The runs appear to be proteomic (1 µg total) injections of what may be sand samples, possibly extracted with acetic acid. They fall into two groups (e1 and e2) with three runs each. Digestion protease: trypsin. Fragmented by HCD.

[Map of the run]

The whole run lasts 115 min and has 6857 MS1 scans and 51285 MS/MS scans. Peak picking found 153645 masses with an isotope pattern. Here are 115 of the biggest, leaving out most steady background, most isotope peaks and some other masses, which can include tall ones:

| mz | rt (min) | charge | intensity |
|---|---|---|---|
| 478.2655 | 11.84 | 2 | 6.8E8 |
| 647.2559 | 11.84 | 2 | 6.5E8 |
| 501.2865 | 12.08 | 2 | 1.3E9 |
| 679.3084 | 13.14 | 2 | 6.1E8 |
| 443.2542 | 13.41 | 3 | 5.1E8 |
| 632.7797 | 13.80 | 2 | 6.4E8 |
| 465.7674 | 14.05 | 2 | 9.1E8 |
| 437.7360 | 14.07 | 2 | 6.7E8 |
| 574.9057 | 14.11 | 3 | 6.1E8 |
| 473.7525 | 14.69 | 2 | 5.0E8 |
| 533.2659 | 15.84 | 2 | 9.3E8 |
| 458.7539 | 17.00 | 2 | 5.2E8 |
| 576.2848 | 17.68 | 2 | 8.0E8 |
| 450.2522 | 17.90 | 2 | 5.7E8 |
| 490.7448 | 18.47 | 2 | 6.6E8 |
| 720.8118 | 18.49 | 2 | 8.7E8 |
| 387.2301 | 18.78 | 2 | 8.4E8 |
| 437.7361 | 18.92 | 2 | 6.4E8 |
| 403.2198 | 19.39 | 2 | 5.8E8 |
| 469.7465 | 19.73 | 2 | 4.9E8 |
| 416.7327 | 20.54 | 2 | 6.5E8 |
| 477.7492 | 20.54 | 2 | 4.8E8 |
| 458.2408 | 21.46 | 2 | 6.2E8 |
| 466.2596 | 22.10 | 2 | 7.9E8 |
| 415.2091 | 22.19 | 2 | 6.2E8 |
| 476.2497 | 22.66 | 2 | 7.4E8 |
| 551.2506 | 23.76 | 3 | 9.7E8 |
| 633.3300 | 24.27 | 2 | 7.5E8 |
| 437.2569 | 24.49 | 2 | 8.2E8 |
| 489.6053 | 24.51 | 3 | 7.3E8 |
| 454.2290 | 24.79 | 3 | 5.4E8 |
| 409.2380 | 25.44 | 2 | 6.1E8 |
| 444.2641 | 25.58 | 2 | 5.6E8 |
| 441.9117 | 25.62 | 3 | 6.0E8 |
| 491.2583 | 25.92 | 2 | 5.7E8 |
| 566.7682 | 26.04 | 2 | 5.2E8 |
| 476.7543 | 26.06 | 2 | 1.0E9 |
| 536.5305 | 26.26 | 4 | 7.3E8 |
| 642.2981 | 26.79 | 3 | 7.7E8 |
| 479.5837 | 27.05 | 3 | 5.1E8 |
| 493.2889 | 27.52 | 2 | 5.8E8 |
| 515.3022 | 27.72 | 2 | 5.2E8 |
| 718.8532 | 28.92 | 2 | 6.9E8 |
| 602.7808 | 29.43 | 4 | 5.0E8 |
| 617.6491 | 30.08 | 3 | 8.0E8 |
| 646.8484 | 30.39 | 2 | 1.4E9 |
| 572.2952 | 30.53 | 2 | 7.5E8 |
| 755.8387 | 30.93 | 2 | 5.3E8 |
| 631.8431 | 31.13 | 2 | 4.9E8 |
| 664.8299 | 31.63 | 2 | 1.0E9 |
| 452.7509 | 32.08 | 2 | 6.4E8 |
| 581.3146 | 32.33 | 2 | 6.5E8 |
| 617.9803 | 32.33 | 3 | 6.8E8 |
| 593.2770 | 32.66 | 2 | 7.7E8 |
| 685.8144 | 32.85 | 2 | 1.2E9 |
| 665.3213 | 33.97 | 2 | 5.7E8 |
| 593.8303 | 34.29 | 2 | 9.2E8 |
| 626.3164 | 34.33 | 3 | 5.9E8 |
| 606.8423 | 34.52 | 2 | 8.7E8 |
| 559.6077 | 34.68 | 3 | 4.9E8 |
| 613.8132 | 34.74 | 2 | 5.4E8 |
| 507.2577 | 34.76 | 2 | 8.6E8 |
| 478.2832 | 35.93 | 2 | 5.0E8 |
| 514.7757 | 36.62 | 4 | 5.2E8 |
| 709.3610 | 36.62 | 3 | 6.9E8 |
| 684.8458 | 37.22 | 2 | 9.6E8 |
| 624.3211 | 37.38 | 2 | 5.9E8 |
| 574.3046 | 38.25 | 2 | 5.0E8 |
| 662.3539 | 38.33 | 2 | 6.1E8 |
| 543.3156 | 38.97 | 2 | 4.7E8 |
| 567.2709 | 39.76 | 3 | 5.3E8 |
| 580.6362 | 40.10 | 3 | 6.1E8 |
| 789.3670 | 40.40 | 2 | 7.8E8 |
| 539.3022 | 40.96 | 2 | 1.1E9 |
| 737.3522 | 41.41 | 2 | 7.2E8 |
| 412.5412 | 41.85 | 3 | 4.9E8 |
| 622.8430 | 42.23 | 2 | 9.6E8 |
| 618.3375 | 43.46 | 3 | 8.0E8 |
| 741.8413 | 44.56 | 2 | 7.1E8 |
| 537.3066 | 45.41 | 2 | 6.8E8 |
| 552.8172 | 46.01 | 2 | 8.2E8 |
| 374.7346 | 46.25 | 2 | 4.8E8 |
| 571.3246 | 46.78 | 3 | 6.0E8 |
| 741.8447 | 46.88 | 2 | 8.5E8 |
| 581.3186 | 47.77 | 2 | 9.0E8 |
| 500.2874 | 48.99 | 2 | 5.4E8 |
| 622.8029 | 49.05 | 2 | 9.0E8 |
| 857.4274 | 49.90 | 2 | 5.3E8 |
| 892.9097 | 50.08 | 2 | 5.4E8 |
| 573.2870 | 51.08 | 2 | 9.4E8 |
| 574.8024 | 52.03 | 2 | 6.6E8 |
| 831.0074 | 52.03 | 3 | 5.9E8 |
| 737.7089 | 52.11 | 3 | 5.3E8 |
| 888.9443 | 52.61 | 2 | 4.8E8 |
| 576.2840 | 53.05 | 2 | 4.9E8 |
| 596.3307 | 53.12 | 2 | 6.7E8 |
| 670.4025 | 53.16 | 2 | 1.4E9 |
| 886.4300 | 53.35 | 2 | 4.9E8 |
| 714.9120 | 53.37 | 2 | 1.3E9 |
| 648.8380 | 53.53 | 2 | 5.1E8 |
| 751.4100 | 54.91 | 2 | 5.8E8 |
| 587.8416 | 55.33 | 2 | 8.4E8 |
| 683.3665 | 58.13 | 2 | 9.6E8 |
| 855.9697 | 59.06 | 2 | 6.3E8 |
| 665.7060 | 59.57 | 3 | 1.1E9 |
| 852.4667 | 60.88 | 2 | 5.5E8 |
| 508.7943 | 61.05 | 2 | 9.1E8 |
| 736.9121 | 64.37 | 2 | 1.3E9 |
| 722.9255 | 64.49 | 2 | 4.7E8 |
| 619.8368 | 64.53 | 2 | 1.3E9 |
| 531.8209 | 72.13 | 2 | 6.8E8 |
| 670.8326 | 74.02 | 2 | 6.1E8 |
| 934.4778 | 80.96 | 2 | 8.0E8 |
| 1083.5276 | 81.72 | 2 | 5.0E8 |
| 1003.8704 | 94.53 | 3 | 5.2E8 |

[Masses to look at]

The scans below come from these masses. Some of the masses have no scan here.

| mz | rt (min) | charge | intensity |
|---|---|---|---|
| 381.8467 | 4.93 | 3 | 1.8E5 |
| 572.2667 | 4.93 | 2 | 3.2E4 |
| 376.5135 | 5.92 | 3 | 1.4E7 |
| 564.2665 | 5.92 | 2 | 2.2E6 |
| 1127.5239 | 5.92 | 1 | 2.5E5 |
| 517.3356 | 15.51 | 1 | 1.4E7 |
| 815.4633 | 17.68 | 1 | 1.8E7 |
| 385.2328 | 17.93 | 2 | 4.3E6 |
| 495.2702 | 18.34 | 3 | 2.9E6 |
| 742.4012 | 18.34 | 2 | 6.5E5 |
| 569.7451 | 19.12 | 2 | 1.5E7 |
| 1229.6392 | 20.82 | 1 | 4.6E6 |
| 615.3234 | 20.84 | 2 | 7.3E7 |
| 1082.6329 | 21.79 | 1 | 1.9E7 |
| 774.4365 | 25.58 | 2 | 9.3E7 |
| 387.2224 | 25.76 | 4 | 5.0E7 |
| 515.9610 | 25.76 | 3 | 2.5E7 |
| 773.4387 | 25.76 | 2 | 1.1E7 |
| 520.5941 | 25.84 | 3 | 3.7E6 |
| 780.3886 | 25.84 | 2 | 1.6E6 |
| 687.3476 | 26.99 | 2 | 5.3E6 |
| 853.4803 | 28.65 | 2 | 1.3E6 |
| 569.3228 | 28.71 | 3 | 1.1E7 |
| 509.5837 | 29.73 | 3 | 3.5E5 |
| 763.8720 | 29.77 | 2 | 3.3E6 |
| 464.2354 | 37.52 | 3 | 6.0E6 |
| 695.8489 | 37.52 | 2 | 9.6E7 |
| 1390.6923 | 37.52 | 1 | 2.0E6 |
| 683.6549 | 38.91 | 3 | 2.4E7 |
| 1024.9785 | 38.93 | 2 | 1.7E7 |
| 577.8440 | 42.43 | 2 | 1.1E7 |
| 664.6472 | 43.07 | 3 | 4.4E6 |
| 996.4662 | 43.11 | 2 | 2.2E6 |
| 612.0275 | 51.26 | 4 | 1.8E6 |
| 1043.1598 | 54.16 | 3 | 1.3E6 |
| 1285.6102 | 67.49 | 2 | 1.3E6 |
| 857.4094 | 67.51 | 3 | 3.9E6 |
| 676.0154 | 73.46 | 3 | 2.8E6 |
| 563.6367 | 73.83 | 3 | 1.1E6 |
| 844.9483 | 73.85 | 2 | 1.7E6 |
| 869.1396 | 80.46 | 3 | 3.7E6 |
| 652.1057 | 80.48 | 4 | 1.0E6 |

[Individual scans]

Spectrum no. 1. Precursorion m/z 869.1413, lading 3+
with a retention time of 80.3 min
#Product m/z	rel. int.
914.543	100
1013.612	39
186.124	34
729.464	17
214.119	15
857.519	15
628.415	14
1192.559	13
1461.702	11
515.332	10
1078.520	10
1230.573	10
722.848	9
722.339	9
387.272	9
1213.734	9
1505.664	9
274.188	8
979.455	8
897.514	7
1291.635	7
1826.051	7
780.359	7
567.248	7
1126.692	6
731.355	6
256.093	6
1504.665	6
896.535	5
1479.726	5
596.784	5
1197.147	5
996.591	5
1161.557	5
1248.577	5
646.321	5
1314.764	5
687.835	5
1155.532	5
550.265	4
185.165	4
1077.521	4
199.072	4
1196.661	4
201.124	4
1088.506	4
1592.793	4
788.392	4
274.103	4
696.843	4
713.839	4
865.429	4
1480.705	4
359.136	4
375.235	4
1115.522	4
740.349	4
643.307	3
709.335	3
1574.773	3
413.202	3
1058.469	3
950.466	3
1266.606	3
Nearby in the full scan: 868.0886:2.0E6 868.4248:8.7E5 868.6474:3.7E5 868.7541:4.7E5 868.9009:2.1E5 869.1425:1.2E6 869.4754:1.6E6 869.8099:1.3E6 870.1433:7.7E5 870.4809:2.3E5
What each peak is:
  186.124 a2
  201.124 int TV
  214.119 b2
  274.188 y2
  387.272 y3
  413.202 int PTVD
  515.332 y4
  596.784 b12^2+
  628.415 y5
  643.307 b7
  646.321 b13^2+
  687.835 b14-18^2+
  696.843 b14^2+
  729.464 y6
  731.355 b15-18^2+
  740.349 b15^2+
  780.359 b8
  788.392 b16-17^2+
  857.519 y7
  896.535 y8-18
  897.514 y8-17
  914.543 y8
  996.591 y9-17
  1013.612 y9
  1077.521 b11
  1126.692 y10
  1192.559 b12
  1196.661 y23^2+
  1213.734 y11
  1291.635 b13
  1314.764 y12
  1461.702 b15-18
  1479.726 b15
  1574.773 b16-18
  1592.793 b16
  1826.051 y17
Rank 1: NVDGSAVHPTVDVTSLVGQTLQLVR (very high, 99%)

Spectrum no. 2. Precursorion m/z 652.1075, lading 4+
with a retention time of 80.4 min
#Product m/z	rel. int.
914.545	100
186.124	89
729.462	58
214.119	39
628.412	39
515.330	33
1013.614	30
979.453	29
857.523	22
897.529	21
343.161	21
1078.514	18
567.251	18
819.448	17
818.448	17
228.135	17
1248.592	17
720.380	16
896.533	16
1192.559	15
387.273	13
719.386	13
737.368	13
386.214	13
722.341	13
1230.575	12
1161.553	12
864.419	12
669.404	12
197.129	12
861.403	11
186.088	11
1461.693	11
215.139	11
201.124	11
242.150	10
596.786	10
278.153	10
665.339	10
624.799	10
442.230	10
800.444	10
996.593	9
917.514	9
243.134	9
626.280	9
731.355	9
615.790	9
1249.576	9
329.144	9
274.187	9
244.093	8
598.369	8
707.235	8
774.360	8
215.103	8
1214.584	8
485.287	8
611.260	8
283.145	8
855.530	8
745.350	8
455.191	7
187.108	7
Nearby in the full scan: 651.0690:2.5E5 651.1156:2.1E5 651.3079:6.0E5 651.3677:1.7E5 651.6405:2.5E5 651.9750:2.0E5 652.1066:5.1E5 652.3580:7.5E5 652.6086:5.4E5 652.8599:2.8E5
Same neutral mass as scan 1, at another charge and at about the same time. Shared peaks include that scan's y2, y3, y4, y5, y6, y7, y8 and y9.
What each peak is:
  186.088 int GQ
  186.124 a2
  187.108 int VD-28
  197.129 int TL-18
  201.124 int TV
  214.119 b2
  215.103 int VD
  215.139 int TL
  242.150 int LQ
  274.187 y2
  329.144 b3
  387.273 y3
  455.191 b5-18
  515.330 y4
  596.786 b12^2+
  598.369 y11-18^2+
  626.280 b7-17
  628.412 y5
  729.462 y6
  731.355 b15-18^2+
  857.523 y7
  896.533 y8-18
  897.529 y8-17
  914.545 y8
  996.593 y9-17
  1013.614 y9
  1192.559 b12
  1461.693 b15-18
Rank 1: NVDGSAVHPTVDVTSLVGQTLQLVR (high, 90%)

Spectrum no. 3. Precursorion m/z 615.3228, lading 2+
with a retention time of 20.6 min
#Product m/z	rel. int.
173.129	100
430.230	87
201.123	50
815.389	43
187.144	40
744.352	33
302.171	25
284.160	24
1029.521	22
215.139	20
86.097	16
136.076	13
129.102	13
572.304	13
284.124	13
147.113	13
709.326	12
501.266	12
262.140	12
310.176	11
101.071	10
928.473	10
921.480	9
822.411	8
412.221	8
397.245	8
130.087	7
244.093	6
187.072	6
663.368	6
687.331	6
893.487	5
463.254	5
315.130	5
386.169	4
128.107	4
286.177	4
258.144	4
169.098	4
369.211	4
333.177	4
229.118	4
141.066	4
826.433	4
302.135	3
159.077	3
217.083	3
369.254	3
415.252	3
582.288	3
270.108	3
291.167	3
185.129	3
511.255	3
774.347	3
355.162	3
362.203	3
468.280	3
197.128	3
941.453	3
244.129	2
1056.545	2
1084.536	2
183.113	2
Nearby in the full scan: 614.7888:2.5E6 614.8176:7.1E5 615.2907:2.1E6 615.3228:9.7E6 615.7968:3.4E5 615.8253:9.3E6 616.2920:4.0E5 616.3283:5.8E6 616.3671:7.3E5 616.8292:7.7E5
What each peak is:
  86.097 immonium L/I
  129.102 y1-18
  130.087 y1-17
  147.113 y1
  159.077 int DA-28
  169.098 int AP
  173.129 a2
  183.113 b2-18
  185.129 int LA
  187.072 int DA
  187.144 int TL-28
  197.128 int TL-18
  201.123 b2
  215.139 int TL
  244.093 int AGD
  244.129 y2-18
  262.140 y2
  284.124 int PAD
  284.160 b3-18
  286.177 int TLA
  302.171 b3
  315.130 int AGDA
  333.177 y3
  355.162 int DAAP
  397.245 b4-18
  412.221 y4-18
  415.252 b4
  430.230 y4
  468.280 b5-18
  501.266 y5
  572.304 y6
  687.331 y7
  744.352 y8
  815.389 y9
  928.473 y10
  1029.521 y11
Rank 1: TVTLAGDAAPADK (very high, 99%)
Probable second peptide in the scan: RPEPNDLVYK (2+, m/z 615.83): y2 310.176, b6 709.326, b7 822.411, b8 921.480, b9 1084.536

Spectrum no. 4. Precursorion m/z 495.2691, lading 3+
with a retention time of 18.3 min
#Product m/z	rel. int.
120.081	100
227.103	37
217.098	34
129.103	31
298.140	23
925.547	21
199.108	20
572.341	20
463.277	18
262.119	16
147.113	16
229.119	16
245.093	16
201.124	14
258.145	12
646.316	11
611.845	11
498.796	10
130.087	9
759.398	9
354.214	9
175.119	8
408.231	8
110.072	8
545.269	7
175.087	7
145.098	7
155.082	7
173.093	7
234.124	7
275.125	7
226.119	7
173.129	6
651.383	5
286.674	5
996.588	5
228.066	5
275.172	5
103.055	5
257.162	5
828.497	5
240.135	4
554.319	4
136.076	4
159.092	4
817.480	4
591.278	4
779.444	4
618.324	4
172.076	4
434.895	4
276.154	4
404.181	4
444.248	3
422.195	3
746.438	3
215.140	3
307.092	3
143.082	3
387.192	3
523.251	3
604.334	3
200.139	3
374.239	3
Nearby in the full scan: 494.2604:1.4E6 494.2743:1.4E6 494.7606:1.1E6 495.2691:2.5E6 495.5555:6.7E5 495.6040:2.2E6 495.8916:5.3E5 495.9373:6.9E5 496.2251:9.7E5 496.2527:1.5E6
What each peak is:
  120.081 immonium F
  129.103 y1-18
  130.087 y1-17
  147.113 y1
  155.082 int PG
  173.129 int TV-28
  199.108 int PT
  200.139 int AK
  201.124 int TV
  226.119 int APG
  227.103 int PE
  234.124 a2
  245.093 b2-17
  257.162 y2-18
  258.145 y2-17
  262.119 b2
  275.172 y2
  286.674 y5^2+
  298.140 int PEA
  354.214 int PGAK
  374.239 y3
  408.231 y12^3+
  463.277 y9^2+
  498.796 y10^2+
  523.251 int PEAPGA
  572.341 y5
  611.845 y12^2+
  828.497 y8
  925.547 y9
  996.588 y10
Rank 1: FNPEAPGAKPTVQK (very high, 99%)

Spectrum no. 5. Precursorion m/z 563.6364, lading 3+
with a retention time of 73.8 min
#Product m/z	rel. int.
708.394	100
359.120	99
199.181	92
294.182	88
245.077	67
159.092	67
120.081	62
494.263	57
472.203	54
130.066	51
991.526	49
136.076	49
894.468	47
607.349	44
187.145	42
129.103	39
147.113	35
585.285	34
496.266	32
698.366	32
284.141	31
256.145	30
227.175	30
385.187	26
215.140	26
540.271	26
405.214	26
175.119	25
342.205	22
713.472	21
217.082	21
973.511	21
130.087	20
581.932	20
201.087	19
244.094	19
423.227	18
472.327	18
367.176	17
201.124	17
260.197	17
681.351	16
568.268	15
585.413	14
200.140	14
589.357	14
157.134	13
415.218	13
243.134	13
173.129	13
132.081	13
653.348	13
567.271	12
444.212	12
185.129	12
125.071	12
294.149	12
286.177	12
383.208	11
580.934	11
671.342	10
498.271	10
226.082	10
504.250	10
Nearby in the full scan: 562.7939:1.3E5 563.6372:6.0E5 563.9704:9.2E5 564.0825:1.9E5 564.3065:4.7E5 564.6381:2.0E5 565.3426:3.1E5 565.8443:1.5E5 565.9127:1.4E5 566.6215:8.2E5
What each peak is:
  120.081 immonium F
  129.103 y1-18
  130.087 y1-17
  147.113 y1
  157.134 int IA-28
  159.092 immonium W
  185.129 int IA
  187.145 int TI-28
  199.181 a2
  201.087 int AE
  215.140 int TI
  217.082 int DE-28
  226.082 int EN-18
  227.175 b2
  244.094 int EN
  245.077 int DE
  256.145 int PW-28
  284.141 int PW
  286.177 int TIA
  294.182 y2
  342.205 b3
  359.120 int DEN
  367.176 int PWT-18
  385.187 int PWT
  405.214 y3-18
  415.218 int TIAE
  423.227 y3
  472.203 int IDEN
  494.263 y4
  496.266 y8^2+
  498.271 int LPWT
  567.271 b5-18
  568.268 b5-17
  585.285 b5
  607.349 y5
  681.351 b6-17
  698.366 b6
  708.394 y6
  894.468 y7
  973.511 y8-18
  991.526 y8
Rank 1: LIDENLPWTIAEFK (very high, 99%)

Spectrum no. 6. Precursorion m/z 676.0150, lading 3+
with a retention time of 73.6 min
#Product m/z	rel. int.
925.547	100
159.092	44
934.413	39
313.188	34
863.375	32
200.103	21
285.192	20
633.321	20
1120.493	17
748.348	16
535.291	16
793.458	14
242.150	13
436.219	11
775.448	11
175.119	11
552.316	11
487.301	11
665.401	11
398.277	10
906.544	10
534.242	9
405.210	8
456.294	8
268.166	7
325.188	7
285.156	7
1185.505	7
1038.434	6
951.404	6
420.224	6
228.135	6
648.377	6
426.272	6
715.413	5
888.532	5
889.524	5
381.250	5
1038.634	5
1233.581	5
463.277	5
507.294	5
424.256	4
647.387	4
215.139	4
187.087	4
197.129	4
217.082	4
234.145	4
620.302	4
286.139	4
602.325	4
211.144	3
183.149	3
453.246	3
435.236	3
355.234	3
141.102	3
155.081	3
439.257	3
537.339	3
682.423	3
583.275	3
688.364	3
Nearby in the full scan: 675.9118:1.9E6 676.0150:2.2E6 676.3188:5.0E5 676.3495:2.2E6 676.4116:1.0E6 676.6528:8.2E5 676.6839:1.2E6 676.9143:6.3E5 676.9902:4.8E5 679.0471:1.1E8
What each peak is:
  159.092 immonium W
  175.119 y1
  197.129 int PV
  228.135 int VQ
  242.150 int LQ
  325.188 b3
  355.234 int LQI
  405.210 y3
  424.256 int PVQV
  435.236 b4-18
  436.219 b4-17
  453.246 b4
  535.291 b5-17
  537.339 int PVQVL
  552.316 b5
  633.321 y5
  647.387 b6-18
  648.377 b6-17
  665.401 b6
  748.348 y6
  775.448 b7-18
  793.458 b7
  863.375 y7
  888.532 b8-18
  889.524 b8-17
  906.544 b8
  934.413 y8
  1120.493 y9
  1233.581 y10
Rank 1: QPVQVLQIWADDVETER (very high, 99%)
Probable second peptide in the scan: AGALIPLLDLAQR (2+, m/z 675.91): b3 200.103, b4 313.188, b5 426.272, y4 487.301, y5 602.325, y6 715.413, y8 925.547, y9 1038.634

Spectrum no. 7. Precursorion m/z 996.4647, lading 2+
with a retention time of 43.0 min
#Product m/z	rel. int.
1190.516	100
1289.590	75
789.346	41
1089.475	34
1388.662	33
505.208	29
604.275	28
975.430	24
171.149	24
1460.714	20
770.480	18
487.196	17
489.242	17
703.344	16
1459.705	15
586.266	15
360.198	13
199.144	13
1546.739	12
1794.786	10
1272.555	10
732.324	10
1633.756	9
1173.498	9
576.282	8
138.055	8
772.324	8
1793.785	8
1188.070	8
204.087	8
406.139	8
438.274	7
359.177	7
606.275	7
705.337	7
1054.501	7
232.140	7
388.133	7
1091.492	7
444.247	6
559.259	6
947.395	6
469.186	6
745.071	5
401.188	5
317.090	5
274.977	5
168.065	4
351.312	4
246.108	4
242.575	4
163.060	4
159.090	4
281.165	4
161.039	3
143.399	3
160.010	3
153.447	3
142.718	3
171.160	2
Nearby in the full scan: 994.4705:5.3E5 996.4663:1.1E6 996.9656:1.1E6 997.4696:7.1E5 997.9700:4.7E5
What each peak is:
  159.090 immonium W
  161.039 int GC
  171.149 a2
  199.144 b2
  232.140 y2
  246.108 int SSA
  359.177 b4
  360.198 y3
  487.196 int WGNE
  489.242 y4
  576.282 a7
  586.266 b7-18
  604.275 b7
  703.344 b8
  732.324 y6
  772.324 y7-17
  789.346 y7
  975.430 y8
  1089.475 y9
  1173.498 y10-17
  1190.516 y10
  1272.555 y11-17
  1289.590 y11
  1388.662 y12
  1459.705 y13
  1460.714 y13 M+1
  1546.739 y14
  1633.756 y15
  1793.785 y17
  1794.786 y17 M+1
Rank 1: VVGCSSAVVTNWGNEEQGR (very high, 99%)

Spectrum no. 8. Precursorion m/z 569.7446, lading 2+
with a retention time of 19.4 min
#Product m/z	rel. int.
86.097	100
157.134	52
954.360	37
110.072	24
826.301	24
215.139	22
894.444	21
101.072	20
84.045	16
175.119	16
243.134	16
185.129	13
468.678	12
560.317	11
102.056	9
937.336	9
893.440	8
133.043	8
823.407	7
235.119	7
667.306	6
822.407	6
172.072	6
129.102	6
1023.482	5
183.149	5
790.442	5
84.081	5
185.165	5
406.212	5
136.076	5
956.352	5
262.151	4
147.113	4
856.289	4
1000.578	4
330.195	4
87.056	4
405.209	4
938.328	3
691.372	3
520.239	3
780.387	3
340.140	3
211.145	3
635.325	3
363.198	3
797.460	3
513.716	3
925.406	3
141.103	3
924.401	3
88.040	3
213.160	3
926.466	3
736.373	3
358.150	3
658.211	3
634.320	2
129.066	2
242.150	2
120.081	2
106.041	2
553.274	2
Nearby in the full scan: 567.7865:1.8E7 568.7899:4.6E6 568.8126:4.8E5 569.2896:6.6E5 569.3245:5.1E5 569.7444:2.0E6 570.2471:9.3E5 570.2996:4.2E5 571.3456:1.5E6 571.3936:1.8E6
What each peak is: -
Rank 1: no peptide assigned

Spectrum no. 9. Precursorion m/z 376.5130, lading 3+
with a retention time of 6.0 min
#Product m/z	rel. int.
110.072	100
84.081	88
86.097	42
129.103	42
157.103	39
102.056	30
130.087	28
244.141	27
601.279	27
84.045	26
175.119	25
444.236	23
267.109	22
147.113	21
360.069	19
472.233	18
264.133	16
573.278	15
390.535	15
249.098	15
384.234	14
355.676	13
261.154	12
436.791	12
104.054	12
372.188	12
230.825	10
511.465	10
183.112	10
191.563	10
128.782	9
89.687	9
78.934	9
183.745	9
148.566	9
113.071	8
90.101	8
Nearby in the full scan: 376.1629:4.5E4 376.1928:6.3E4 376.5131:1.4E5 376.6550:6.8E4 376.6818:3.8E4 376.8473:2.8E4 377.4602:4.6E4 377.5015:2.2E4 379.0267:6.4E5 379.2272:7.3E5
What each peak is:
  84.045 immonium E-18
  84.081 immonium K-17
  102.056 immonium E
  104.054 immonium M
  110.072 immonium H
  129.103 y1-18
  130.087 y1-17
  147.113 y1
  244.141 b2
  261.154 y2
  264.133 y4^2+
  372.188 y3-18
  444.236 a4
  472.233 b4
  601.279 b5
Rank 1: RSPMEHENK (very high, 98%)

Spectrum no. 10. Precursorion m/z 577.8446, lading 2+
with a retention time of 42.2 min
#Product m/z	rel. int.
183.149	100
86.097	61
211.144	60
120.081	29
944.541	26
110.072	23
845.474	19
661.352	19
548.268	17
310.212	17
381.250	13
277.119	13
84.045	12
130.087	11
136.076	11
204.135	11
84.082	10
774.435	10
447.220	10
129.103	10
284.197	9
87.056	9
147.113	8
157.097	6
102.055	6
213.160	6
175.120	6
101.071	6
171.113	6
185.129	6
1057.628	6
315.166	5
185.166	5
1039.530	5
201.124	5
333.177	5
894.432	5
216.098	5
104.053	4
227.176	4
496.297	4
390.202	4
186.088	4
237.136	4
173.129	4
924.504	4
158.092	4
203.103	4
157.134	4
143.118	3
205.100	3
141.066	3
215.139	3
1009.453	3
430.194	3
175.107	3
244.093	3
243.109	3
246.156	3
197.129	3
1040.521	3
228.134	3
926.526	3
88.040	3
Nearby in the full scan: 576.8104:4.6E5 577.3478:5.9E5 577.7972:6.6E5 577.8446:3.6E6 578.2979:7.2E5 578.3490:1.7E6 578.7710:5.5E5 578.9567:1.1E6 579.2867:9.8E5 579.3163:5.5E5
What each peak is: -
Rank 1: none found

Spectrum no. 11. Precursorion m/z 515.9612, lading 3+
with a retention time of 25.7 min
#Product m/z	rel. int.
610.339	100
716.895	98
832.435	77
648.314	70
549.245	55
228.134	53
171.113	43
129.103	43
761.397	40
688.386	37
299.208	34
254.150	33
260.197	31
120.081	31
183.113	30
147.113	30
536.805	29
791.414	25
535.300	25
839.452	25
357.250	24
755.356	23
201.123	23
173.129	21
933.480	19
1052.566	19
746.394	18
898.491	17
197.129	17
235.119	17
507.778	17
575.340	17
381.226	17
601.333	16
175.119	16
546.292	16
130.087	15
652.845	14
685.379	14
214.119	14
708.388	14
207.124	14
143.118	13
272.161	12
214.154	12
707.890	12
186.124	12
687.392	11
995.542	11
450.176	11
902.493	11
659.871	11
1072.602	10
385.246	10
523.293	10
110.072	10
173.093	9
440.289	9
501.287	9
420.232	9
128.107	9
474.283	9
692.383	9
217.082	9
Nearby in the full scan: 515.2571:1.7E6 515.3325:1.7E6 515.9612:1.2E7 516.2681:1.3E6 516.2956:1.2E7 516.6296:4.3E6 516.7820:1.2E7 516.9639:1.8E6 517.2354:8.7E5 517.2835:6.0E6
What each peak is:
  110.072 immonium H
  120.081 immonium F
  129.103 y1-18
  130.087 y1-17
  143.118 a2
  147.113 y1
  171.113 b2
  214.119 int GGV
  228.134 b3
  381.226 y3
  474.283 int FAVR
  501.287 y9^2+
  535.300 y5
  536.805 y10^2+
  610.339 y11^2+
  659.871 y12^2+
  688.386 y13^2+
  708.388 y14-17^2+
  716.895 y14^2+
  746.394 y7
  902.493 y8
  1072.602 y10
Rank 1: LGGVFAVRPNPGPHK (very high, 99%)
Probable second peptide in the scan: VTALVVC[Carbamidomethyl]DR (2+, m/z 516.78): y1 175.119, b2 201.123, b3 272.161, b4 385.246, y3 450.176, y4 549.245, y5 648.314, y6 761.397, y7 832.435, y8 933.480

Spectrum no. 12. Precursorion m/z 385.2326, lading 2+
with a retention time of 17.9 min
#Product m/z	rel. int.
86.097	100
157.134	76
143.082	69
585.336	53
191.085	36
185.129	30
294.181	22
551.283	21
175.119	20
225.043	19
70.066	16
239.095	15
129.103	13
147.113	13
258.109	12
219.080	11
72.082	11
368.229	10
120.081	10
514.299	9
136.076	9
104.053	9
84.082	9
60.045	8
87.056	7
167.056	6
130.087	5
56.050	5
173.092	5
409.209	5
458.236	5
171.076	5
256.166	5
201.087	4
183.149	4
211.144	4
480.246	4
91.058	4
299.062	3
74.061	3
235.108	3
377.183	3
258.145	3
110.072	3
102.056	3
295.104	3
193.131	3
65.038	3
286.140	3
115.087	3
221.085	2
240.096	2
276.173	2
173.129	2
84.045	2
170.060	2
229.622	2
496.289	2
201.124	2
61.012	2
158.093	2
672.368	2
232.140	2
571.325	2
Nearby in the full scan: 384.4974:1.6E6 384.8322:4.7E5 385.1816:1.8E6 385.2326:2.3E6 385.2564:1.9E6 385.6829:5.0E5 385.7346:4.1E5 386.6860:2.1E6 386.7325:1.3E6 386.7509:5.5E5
What each peak is: -
Rank 1: unknown

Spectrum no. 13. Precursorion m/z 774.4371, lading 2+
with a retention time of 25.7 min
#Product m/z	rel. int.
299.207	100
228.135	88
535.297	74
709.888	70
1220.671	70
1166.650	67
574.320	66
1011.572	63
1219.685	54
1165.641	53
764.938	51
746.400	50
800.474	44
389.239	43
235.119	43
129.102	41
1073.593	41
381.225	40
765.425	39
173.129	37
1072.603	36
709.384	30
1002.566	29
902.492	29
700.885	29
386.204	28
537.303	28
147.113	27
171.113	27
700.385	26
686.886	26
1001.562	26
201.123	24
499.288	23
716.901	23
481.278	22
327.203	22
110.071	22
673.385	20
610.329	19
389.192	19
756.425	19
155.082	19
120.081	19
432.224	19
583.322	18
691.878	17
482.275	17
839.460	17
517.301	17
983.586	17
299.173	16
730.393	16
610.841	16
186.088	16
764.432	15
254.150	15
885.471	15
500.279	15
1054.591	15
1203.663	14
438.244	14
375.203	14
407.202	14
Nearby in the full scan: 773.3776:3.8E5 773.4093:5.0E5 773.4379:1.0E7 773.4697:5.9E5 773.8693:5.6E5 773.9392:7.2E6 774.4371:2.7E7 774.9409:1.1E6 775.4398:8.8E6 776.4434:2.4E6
What each peak is:
  110.071 immonium H
  120.081 immonium F
  129.102 y1-18
  147.113 y1
  155.082 int PG
  171.113 b2
  228.135 b3
  235.119 int PH
  299.207 a4
  327.203 b4
  375.203 int GVFA
  381.225 y3
  389.192 int PGPH
  438.244 y4
  535.297 y5
  574.320 b12-18^2+
  583.322 b12^2+
  610.329 y11^2+
  691.878 b14-17^2+
  700.385 b14^2+
  700.885 b14^2+ M+1
  716.901 y14^2+
  746.400 y7
  764.432 precursor-18^2+
  764.938 precursor-18^2+ M+1
  800.474 b8
  885.471 y8-17
  902.492 y8
  1001.562 y9
  1002.566 y9 M+1
  1011.572 b10
  1072.603 y10
  1165.641 b12
  1166.650 b12 M+1
  1219.685 y11
Rank 1: LGGVFAVRPNPGPHK via the M+2 peak (very high, 99%)

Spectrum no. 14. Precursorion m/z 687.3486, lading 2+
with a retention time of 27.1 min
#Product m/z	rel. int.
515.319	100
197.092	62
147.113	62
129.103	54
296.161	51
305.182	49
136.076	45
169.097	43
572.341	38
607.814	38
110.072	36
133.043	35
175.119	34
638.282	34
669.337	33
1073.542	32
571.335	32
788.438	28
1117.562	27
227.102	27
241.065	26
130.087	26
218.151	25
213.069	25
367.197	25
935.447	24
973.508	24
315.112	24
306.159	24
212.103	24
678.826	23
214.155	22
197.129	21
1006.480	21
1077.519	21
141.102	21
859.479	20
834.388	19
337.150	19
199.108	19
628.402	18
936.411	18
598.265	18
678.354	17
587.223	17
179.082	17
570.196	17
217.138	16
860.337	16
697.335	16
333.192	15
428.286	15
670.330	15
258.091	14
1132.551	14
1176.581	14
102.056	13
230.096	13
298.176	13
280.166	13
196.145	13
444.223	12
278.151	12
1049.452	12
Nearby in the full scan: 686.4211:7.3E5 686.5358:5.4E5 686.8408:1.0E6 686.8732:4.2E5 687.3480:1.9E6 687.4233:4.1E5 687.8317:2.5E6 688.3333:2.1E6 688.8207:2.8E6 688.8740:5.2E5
What each peak is:
  175.119 y1
  212.103 b3-18
  333.192 y3
  444.223 y4-17
  678.354 precursor-18^2+
  678.826 precursor-17^2+
  1073.542 y10
Rank 1: AGTAPAMVDVQTGR (low, 60%)

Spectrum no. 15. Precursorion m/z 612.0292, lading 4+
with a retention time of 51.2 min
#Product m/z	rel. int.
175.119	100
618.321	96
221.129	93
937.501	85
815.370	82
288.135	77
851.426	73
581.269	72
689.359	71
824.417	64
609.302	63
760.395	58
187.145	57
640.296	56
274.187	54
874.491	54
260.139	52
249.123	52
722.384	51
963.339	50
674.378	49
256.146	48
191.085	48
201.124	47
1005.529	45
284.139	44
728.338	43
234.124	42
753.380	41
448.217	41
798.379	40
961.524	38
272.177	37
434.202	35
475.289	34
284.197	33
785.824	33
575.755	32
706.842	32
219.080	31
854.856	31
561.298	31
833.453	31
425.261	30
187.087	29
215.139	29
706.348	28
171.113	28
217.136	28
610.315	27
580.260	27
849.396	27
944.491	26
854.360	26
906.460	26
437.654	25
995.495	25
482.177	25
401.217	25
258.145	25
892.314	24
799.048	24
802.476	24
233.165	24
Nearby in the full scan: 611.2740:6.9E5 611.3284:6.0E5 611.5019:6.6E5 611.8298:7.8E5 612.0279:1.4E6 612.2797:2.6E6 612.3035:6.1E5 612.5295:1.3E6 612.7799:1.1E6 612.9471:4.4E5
What each peak is:
  175.119 y1
  434.202 y4
  575.755 y10-18^2+
  581.269 y5
  728.338 y6
  785.824 y14^2+
  815.370 y7
  854.360 y15^2+
  854.856 y15^2+ M+1
Rank 1: GAPWINVHTEDGSEHSFFGSDR (high, 90%)

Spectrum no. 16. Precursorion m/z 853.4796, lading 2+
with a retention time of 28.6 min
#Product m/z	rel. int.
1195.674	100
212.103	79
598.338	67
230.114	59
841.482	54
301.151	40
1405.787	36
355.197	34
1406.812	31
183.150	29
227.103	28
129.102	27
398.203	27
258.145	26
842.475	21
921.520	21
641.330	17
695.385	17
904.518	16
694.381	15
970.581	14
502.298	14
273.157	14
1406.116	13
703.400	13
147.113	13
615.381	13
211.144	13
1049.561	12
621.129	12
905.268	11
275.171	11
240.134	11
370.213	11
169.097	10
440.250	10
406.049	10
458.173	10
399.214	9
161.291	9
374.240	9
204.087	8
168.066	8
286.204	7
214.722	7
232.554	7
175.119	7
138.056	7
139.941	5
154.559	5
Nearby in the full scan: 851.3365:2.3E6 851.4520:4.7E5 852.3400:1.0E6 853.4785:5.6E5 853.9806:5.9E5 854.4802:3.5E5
What each peak is:
  129.102 y1-18
  147.113 y1
  169.097 int AP
  183.150 int PI-28
  211.144 int PI
  212.103 b3-18
  227.103 int PE
  230.114 b3
  240.134 int AAP
  258.145 y2-17
  273.157 a4
  275.171 y2
  301.151 b4
  355.197 int PEK
  374.240 y3
  398.203 b5
  502.298 y4
  598.338 y10^2+
  615.381 y5
  694.381 int PEKPEI
  703.400 y12^2+
  841.482 y7
  1195.674 y10
  1405.787 y12
Rank 1: ASAAPIPEKPEIQVQK (very high, 99%)

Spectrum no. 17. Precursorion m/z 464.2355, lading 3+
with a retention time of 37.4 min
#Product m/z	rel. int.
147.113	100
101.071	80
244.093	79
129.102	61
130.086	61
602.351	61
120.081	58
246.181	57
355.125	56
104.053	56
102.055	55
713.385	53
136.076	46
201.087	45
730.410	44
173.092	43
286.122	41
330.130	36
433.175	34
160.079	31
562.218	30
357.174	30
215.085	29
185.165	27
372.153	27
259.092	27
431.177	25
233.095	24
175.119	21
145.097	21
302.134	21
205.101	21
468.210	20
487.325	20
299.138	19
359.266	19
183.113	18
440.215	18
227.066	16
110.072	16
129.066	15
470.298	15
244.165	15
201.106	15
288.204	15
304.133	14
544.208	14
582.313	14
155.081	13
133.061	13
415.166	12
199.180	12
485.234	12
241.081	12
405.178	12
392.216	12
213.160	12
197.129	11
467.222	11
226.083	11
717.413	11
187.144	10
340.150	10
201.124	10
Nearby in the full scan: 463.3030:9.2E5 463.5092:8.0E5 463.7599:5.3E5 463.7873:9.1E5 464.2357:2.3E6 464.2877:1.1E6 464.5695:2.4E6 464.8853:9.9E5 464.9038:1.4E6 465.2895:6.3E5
What each peak is:
  101.071 immonium Q
  102.055 immonium E
  104.053 immonium M
  129.102 y1-18
  130.086 y1-17
  147.113 y1
  205.101 a2
  215.085 b2-18
  233.095 b2
  244.165 y4^2+
  246.181 y2
  286.122 b3-18
  302.134 int TAE
  304.133 b3
  330.130 int AEE
  357.174 int EVQ
  359.266 y3
  372.153 int QDQ
  405.178 a4
  415.166 b4-18
  431.177 int TAEE
  433.175 b4
  470.298 y4-17
  485.234 int QDQI
  487.325 y4
  544.208 b5-18
  562.218 b5
  602.351 y5
  713.385 y6-17
  730.410 y6
Rank 1: MTAEEVQDQIVK (very high, 99%)

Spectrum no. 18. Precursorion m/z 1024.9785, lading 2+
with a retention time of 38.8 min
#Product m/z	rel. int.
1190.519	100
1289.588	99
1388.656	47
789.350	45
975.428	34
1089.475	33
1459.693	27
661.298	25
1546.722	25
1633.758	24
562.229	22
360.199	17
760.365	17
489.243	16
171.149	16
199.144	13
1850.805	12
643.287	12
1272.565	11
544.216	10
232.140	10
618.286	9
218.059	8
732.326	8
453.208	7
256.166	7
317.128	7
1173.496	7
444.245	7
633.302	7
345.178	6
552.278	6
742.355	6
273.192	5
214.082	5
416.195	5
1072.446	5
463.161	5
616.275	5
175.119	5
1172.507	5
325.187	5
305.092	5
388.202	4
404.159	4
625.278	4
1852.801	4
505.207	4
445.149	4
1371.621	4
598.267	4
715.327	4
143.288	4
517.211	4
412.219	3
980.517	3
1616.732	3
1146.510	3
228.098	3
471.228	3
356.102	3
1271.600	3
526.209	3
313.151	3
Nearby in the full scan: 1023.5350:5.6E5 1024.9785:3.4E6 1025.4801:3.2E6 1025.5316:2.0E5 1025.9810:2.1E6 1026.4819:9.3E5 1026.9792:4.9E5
Against scan 7, the neutral mass is about 57.03 Da heavier. Recurring here: scan 7's y8, y9, y10, y11, y12, y13, y14 and y15. Moved by the same mass: scan 7's b4 to 416.195, b7 to 661.298, b8 to 760.365, y17 to 1850.805.
What each peak is:
  171.149 a2
  175.119 y1
  199.144 b2
  218.059 int GC[Carbamidomethyl]
  232.140 y2
  256.166 b3
  305.092 int GC[Carbamidomethyl]S
  317.128 int VGC[Carbamidomethyl]
  345.178 int SSAV
  360.199 y3
  388.202 a4
  404.159 int VGC[Carbamidomethyl]S
  416.195 b4
  471.228 y4-18
  489.243 y4
  618.286 y5
  633.302 a7
  643.287 b7-18
  661.298 b7
  732.326 y6
  742.355 b8-18
  760.365 b8
  789.350 y7
  975.428 y8
  1072.446 y9-17
  1089.475 y9
  1172.507 y10-18
  1173.496 y10-17
  1190.519 y10
  1272.565 y11-17
  1289.588 y11
  1371.621 y12-17
  1388.656 y12
  1459.693 y13
  1546.722 y14
  1616.732 y15-17
  1633.758 y15
  1850.805 y17
Rank 1: VVGC[Carbamidomethyl]SSAVVTNWGNEEQGR (very high, 99%)

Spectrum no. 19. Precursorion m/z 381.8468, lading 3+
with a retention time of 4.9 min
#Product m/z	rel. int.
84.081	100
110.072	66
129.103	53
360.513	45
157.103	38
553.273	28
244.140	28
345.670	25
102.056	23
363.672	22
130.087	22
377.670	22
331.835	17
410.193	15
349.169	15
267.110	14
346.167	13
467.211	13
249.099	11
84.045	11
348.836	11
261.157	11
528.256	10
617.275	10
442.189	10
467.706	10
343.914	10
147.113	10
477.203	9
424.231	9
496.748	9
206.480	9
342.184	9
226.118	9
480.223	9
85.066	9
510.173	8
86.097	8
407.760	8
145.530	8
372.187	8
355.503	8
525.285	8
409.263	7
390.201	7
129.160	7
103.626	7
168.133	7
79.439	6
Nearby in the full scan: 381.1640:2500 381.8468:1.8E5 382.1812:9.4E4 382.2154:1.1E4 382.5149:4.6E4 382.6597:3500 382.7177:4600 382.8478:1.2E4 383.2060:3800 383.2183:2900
Against scan 9, the neutral mass is about 16.00 Da heavier. The peaks in common include that scan's b2, y1 and y2. Shifted by that mass: that scan's b5 to 617.275.
What each peak is:
  84.045 immonium E-18
  84.081 immonium K-17
  102.056 immonium E
  110.072 immonium H
  129.103 y1-18
  130.087 y1-17
  147.113 y1
  244.140 b2
  261.157 y2
  360.513 precursor-64^3+
  372.187 y3-18
  377.670 b6^2+
  390.201 y3
  424.231 b4-64
  442.189 b7^2+
  553.273 b5-64
  617.275 b5
Rank 1: RSPM[Oxidation]EHENK (very high, 99%)

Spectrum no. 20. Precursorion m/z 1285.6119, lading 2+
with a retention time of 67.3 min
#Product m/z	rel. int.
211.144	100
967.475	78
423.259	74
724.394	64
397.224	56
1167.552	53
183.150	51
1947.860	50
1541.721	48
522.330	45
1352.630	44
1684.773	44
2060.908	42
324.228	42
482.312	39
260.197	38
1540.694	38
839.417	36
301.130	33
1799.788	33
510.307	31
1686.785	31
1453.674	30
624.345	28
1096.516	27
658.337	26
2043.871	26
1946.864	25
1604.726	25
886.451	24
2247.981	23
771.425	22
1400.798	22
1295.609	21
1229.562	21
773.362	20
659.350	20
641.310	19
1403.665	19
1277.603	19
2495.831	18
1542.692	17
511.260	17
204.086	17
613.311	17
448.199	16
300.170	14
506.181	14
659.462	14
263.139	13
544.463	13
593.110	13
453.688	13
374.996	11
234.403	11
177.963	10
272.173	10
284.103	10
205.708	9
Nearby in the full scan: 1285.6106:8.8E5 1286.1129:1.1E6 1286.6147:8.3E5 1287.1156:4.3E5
What each peak is:
  183.150 a2
  211.144 b2
  260.197 y2
  263.139 int VY
  300.170 int IW
  301.130 int WN
  324.228 b3
  397.224 int PIW
  423.259 y3
  448.199 int WNF
  482.312 a4
  510.307 b4
  522.330 y4
  624.345 b5
  658.337 int PIWNF
  724.394 y6
  771.425 b6
  773.362 int PIWNFD
  839.417 y7
  886.451 b7
  967.475 y9
  1096.516 y10
  1167.552 y11
  1277.603 y12-18
  1295.609 y12
  1352.630 y13
  1403.665 b13
  1453.674 y14
  1540.694 y15
  1684.773 y17
  1799.788 y18
  1946.864 y19
  1947.860 y19 M+1
  2043.871 y20-17
  2060.908 y20
Rank 1: LPIWNFDGSSTGQAEGADSDVYLK (very high, 99%)

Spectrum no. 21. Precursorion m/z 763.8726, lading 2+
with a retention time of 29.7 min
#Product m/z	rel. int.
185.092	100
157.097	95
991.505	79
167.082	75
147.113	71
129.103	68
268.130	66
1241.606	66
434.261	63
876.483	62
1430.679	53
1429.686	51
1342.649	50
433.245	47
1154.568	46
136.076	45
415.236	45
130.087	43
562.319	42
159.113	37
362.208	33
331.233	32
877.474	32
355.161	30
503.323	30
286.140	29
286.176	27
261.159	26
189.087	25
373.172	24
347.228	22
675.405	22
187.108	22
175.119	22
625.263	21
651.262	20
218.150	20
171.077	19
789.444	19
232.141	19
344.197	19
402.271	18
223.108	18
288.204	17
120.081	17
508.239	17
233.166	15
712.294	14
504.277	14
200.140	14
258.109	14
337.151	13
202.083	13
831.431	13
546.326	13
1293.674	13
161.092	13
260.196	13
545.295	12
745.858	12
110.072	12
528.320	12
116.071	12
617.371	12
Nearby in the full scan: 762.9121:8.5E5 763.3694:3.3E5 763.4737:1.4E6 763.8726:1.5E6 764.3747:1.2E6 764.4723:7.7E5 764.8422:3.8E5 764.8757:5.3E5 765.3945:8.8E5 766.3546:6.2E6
What each peak is:
  129.103 y1-18
  130.087 y1-17
  136.076 immonium Y
  147.113 y1
  157.097 a2
  161.092 int ST-28
  167.082 b2-18
  171.077 int ST-18
  185.092 b2
  189.087 int ST
  202.083 int SN
  260.196 y2
  268.130 b3-18
  286.140 b3
  347.228 y3
  355.161 b4-18
  373.172 b4
  434.261 y4
  545.295 y5-17
  562.319 y5
  651.262 b6
  675.405 y6
  789.444 y7
  876.483 y8
  991.505 y9
  1154.568 y10
  1241.606 y11
  1342.649 y12
  1429.686 y13
  1430.679 y13 M+1
Rank 1: PSTSYDSNLQSSLK (very high, 99%)

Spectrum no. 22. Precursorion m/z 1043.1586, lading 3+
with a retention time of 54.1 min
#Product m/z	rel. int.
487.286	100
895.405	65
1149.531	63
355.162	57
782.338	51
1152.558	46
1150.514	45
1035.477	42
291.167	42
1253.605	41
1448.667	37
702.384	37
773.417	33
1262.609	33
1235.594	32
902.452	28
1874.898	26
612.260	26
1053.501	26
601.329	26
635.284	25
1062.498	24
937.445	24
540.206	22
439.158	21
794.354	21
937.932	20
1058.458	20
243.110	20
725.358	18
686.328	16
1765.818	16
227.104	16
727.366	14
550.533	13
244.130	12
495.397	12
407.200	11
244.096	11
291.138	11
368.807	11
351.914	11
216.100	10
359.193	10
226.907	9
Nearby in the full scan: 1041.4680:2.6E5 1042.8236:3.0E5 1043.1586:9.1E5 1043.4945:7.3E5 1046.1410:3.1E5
What each peak is:
  216.100 int TN
  227.104 int PE
  244.130 int VGS
  291.167 y3
  355.162 int PEQ
  359.193 int SAVT
  439.158 b4
  487.286 y5
  540.206 b5
  601.329 y6
  635.284 b6-18
  702.384 y7
  773.417 y8
  782.338 b7
  895.405 b8
  902.452 y9
  937.445 y18^2+
  1035.477 b10-18
  1053.501 b10
  1062.498 y10
  1149.531 y11
  1152.558 b11
  1235.594 b12-18
  1253.605 b12
  1262.609 y12
  1448.667 y14
Rank 1: DGEHTIEISAVTPEQAGELSC[Carbamidomethyl]EATNPVGSK via the M+1 peak (high, 95%)

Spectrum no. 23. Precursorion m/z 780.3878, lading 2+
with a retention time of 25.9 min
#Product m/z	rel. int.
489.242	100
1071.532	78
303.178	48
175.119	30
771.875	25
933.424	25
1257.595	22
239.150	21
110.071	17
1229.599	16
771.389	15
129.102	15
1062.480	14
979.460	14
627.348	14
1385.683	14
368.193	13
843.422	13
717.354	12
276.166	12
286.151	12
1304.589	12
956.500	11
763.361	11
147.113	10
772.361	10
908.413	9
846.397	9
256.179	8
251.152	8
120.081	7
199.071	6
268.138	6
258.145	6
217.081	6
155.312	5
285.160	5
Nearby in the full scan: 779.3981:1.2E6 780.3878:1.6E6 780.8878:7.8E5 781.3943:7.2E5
What each peak is:
  175.119 y1
  199.071 int ES-18
  217.081 int ES
  239.150 b2-17
  256.179 b2
  286.151 y2-17
  303.178 y2
  368.193 b3-17
  489.242 y4
  627.348 b5
  717.354 y6
  771.389 precursor-18^2+
  771.875 precursor-17^2+
  843.422 b7
  846.397 y7
  933.424 y8
  956.500 b8
  1062.480 y9
  1071.532 b9
  1229.599 a11
  1257.595 b11
  1304.589 y11
Rank 1: VRELESELDGEQR (very high, 99%)

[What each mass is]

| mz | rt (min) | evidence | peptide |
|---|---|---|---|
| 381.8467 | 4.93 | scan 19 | RSPM[Oxidation]EHENK |
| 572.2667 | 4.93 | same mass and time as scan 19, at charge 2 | RSPM[Oxidation]EHENK |
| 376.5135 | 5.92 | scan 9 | RSPMEHENK |
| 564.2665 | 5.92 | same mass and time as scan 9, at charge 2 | RSPMEHENK |
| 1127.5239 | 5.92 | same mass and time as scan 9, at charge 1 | RSPMEHENK |
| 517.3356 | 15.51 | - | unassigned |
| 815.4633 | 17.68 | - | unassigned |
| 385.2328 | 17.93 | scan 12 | unassigned |
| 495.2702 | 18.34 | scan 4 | FNPEAPGAKPTVQK |
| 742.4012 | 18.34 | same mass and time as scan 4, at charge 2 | FNPEAPGAKPTVQK |
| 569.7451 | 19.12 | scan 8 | unassigned |
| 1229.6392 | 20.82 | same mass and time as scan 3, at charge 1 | TVTLAGDAAPADK |
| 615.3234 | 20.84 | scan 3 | TVTLAGDAAPADK |
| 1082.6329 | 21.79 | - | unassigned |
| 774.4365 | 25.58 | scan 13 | LGGVFAVRPNPGPHK via the M+2 peak |
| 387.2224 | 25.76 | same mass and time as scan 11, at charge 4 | LGGVFAVRPNPGPHK |
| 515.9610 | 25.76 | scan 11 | LGGVFAVRPNPGPHK |
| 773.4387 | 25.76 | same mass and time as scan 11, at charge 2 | LGGVFAVRPNPGPHK |
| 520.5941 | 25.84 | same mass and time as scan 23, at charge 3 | VRELESELDGEQR |
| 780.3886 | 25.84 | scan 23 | VRELESELDGEQR |
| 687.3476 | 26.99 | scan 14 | AGTAPAMVDVQTGR (uncertain) |
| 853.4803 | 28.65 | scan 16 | ASAAPIPEKPEIQVQK |
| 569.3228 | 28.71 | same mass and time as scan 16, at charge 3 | ASAAPIPEKPEIQVQK |
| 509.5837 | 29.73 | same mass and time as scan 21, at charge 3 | PSTSYDSNLQSSLK |
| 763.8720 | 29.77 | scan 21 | PSTSYDSNLQSSLK |
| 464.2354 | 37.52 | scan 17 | MTAEEVQDQIVK |
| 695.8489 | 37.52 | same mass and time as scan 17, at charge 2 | MTAEEVQDQIVK |
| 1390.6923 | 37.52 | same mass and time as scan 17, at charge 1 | MTAEEVQDQIVK |
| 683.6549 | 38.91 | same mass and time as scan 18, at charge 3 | VVGC[Carbamidomethyl]SSAVVTNWGNEEQGR |
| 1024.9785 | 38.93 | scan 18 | VVGC[Carbamidomethyl]SSAVVTNWGNEEQGR |
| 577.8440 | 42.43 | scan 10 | unassigned |
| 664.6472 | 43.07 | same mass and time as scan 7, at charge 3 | VVGCSSAVVTNWGNEEQGR |
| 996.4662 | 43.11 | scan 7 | VVGCSSAVVTNWGNEEQGR |
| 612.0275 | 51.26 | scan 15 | GAPWINVHTEDGSEHSFFGSDR |
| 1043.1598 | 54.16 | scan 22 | DGEHTIEISAVTPEQAGELSC[Carbamidomethyl]EATNPVGSK via the M+1 peak |
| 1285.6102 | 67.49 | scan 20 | LPIWNFDGSSTGQAEGADSDVYLK |
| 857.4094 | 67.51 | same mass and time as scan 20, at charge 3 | LPIWNFDGSSTGQAEGADSDVYLK |
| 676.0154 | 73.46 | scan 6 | QPVQVLQIWADDVETER |
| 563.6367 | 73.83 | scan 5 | LIDENLPWTIAEFK |
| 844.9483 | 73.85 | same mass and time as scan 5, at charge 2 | LIDENLPWTIAEFK |
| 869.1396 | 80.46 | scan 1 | NVDGSAVHPTVDVTSLVGQTLQLVR |
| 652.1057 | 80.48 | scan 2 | NVDGSAVHPTVDVTSLVGQTLQLVR |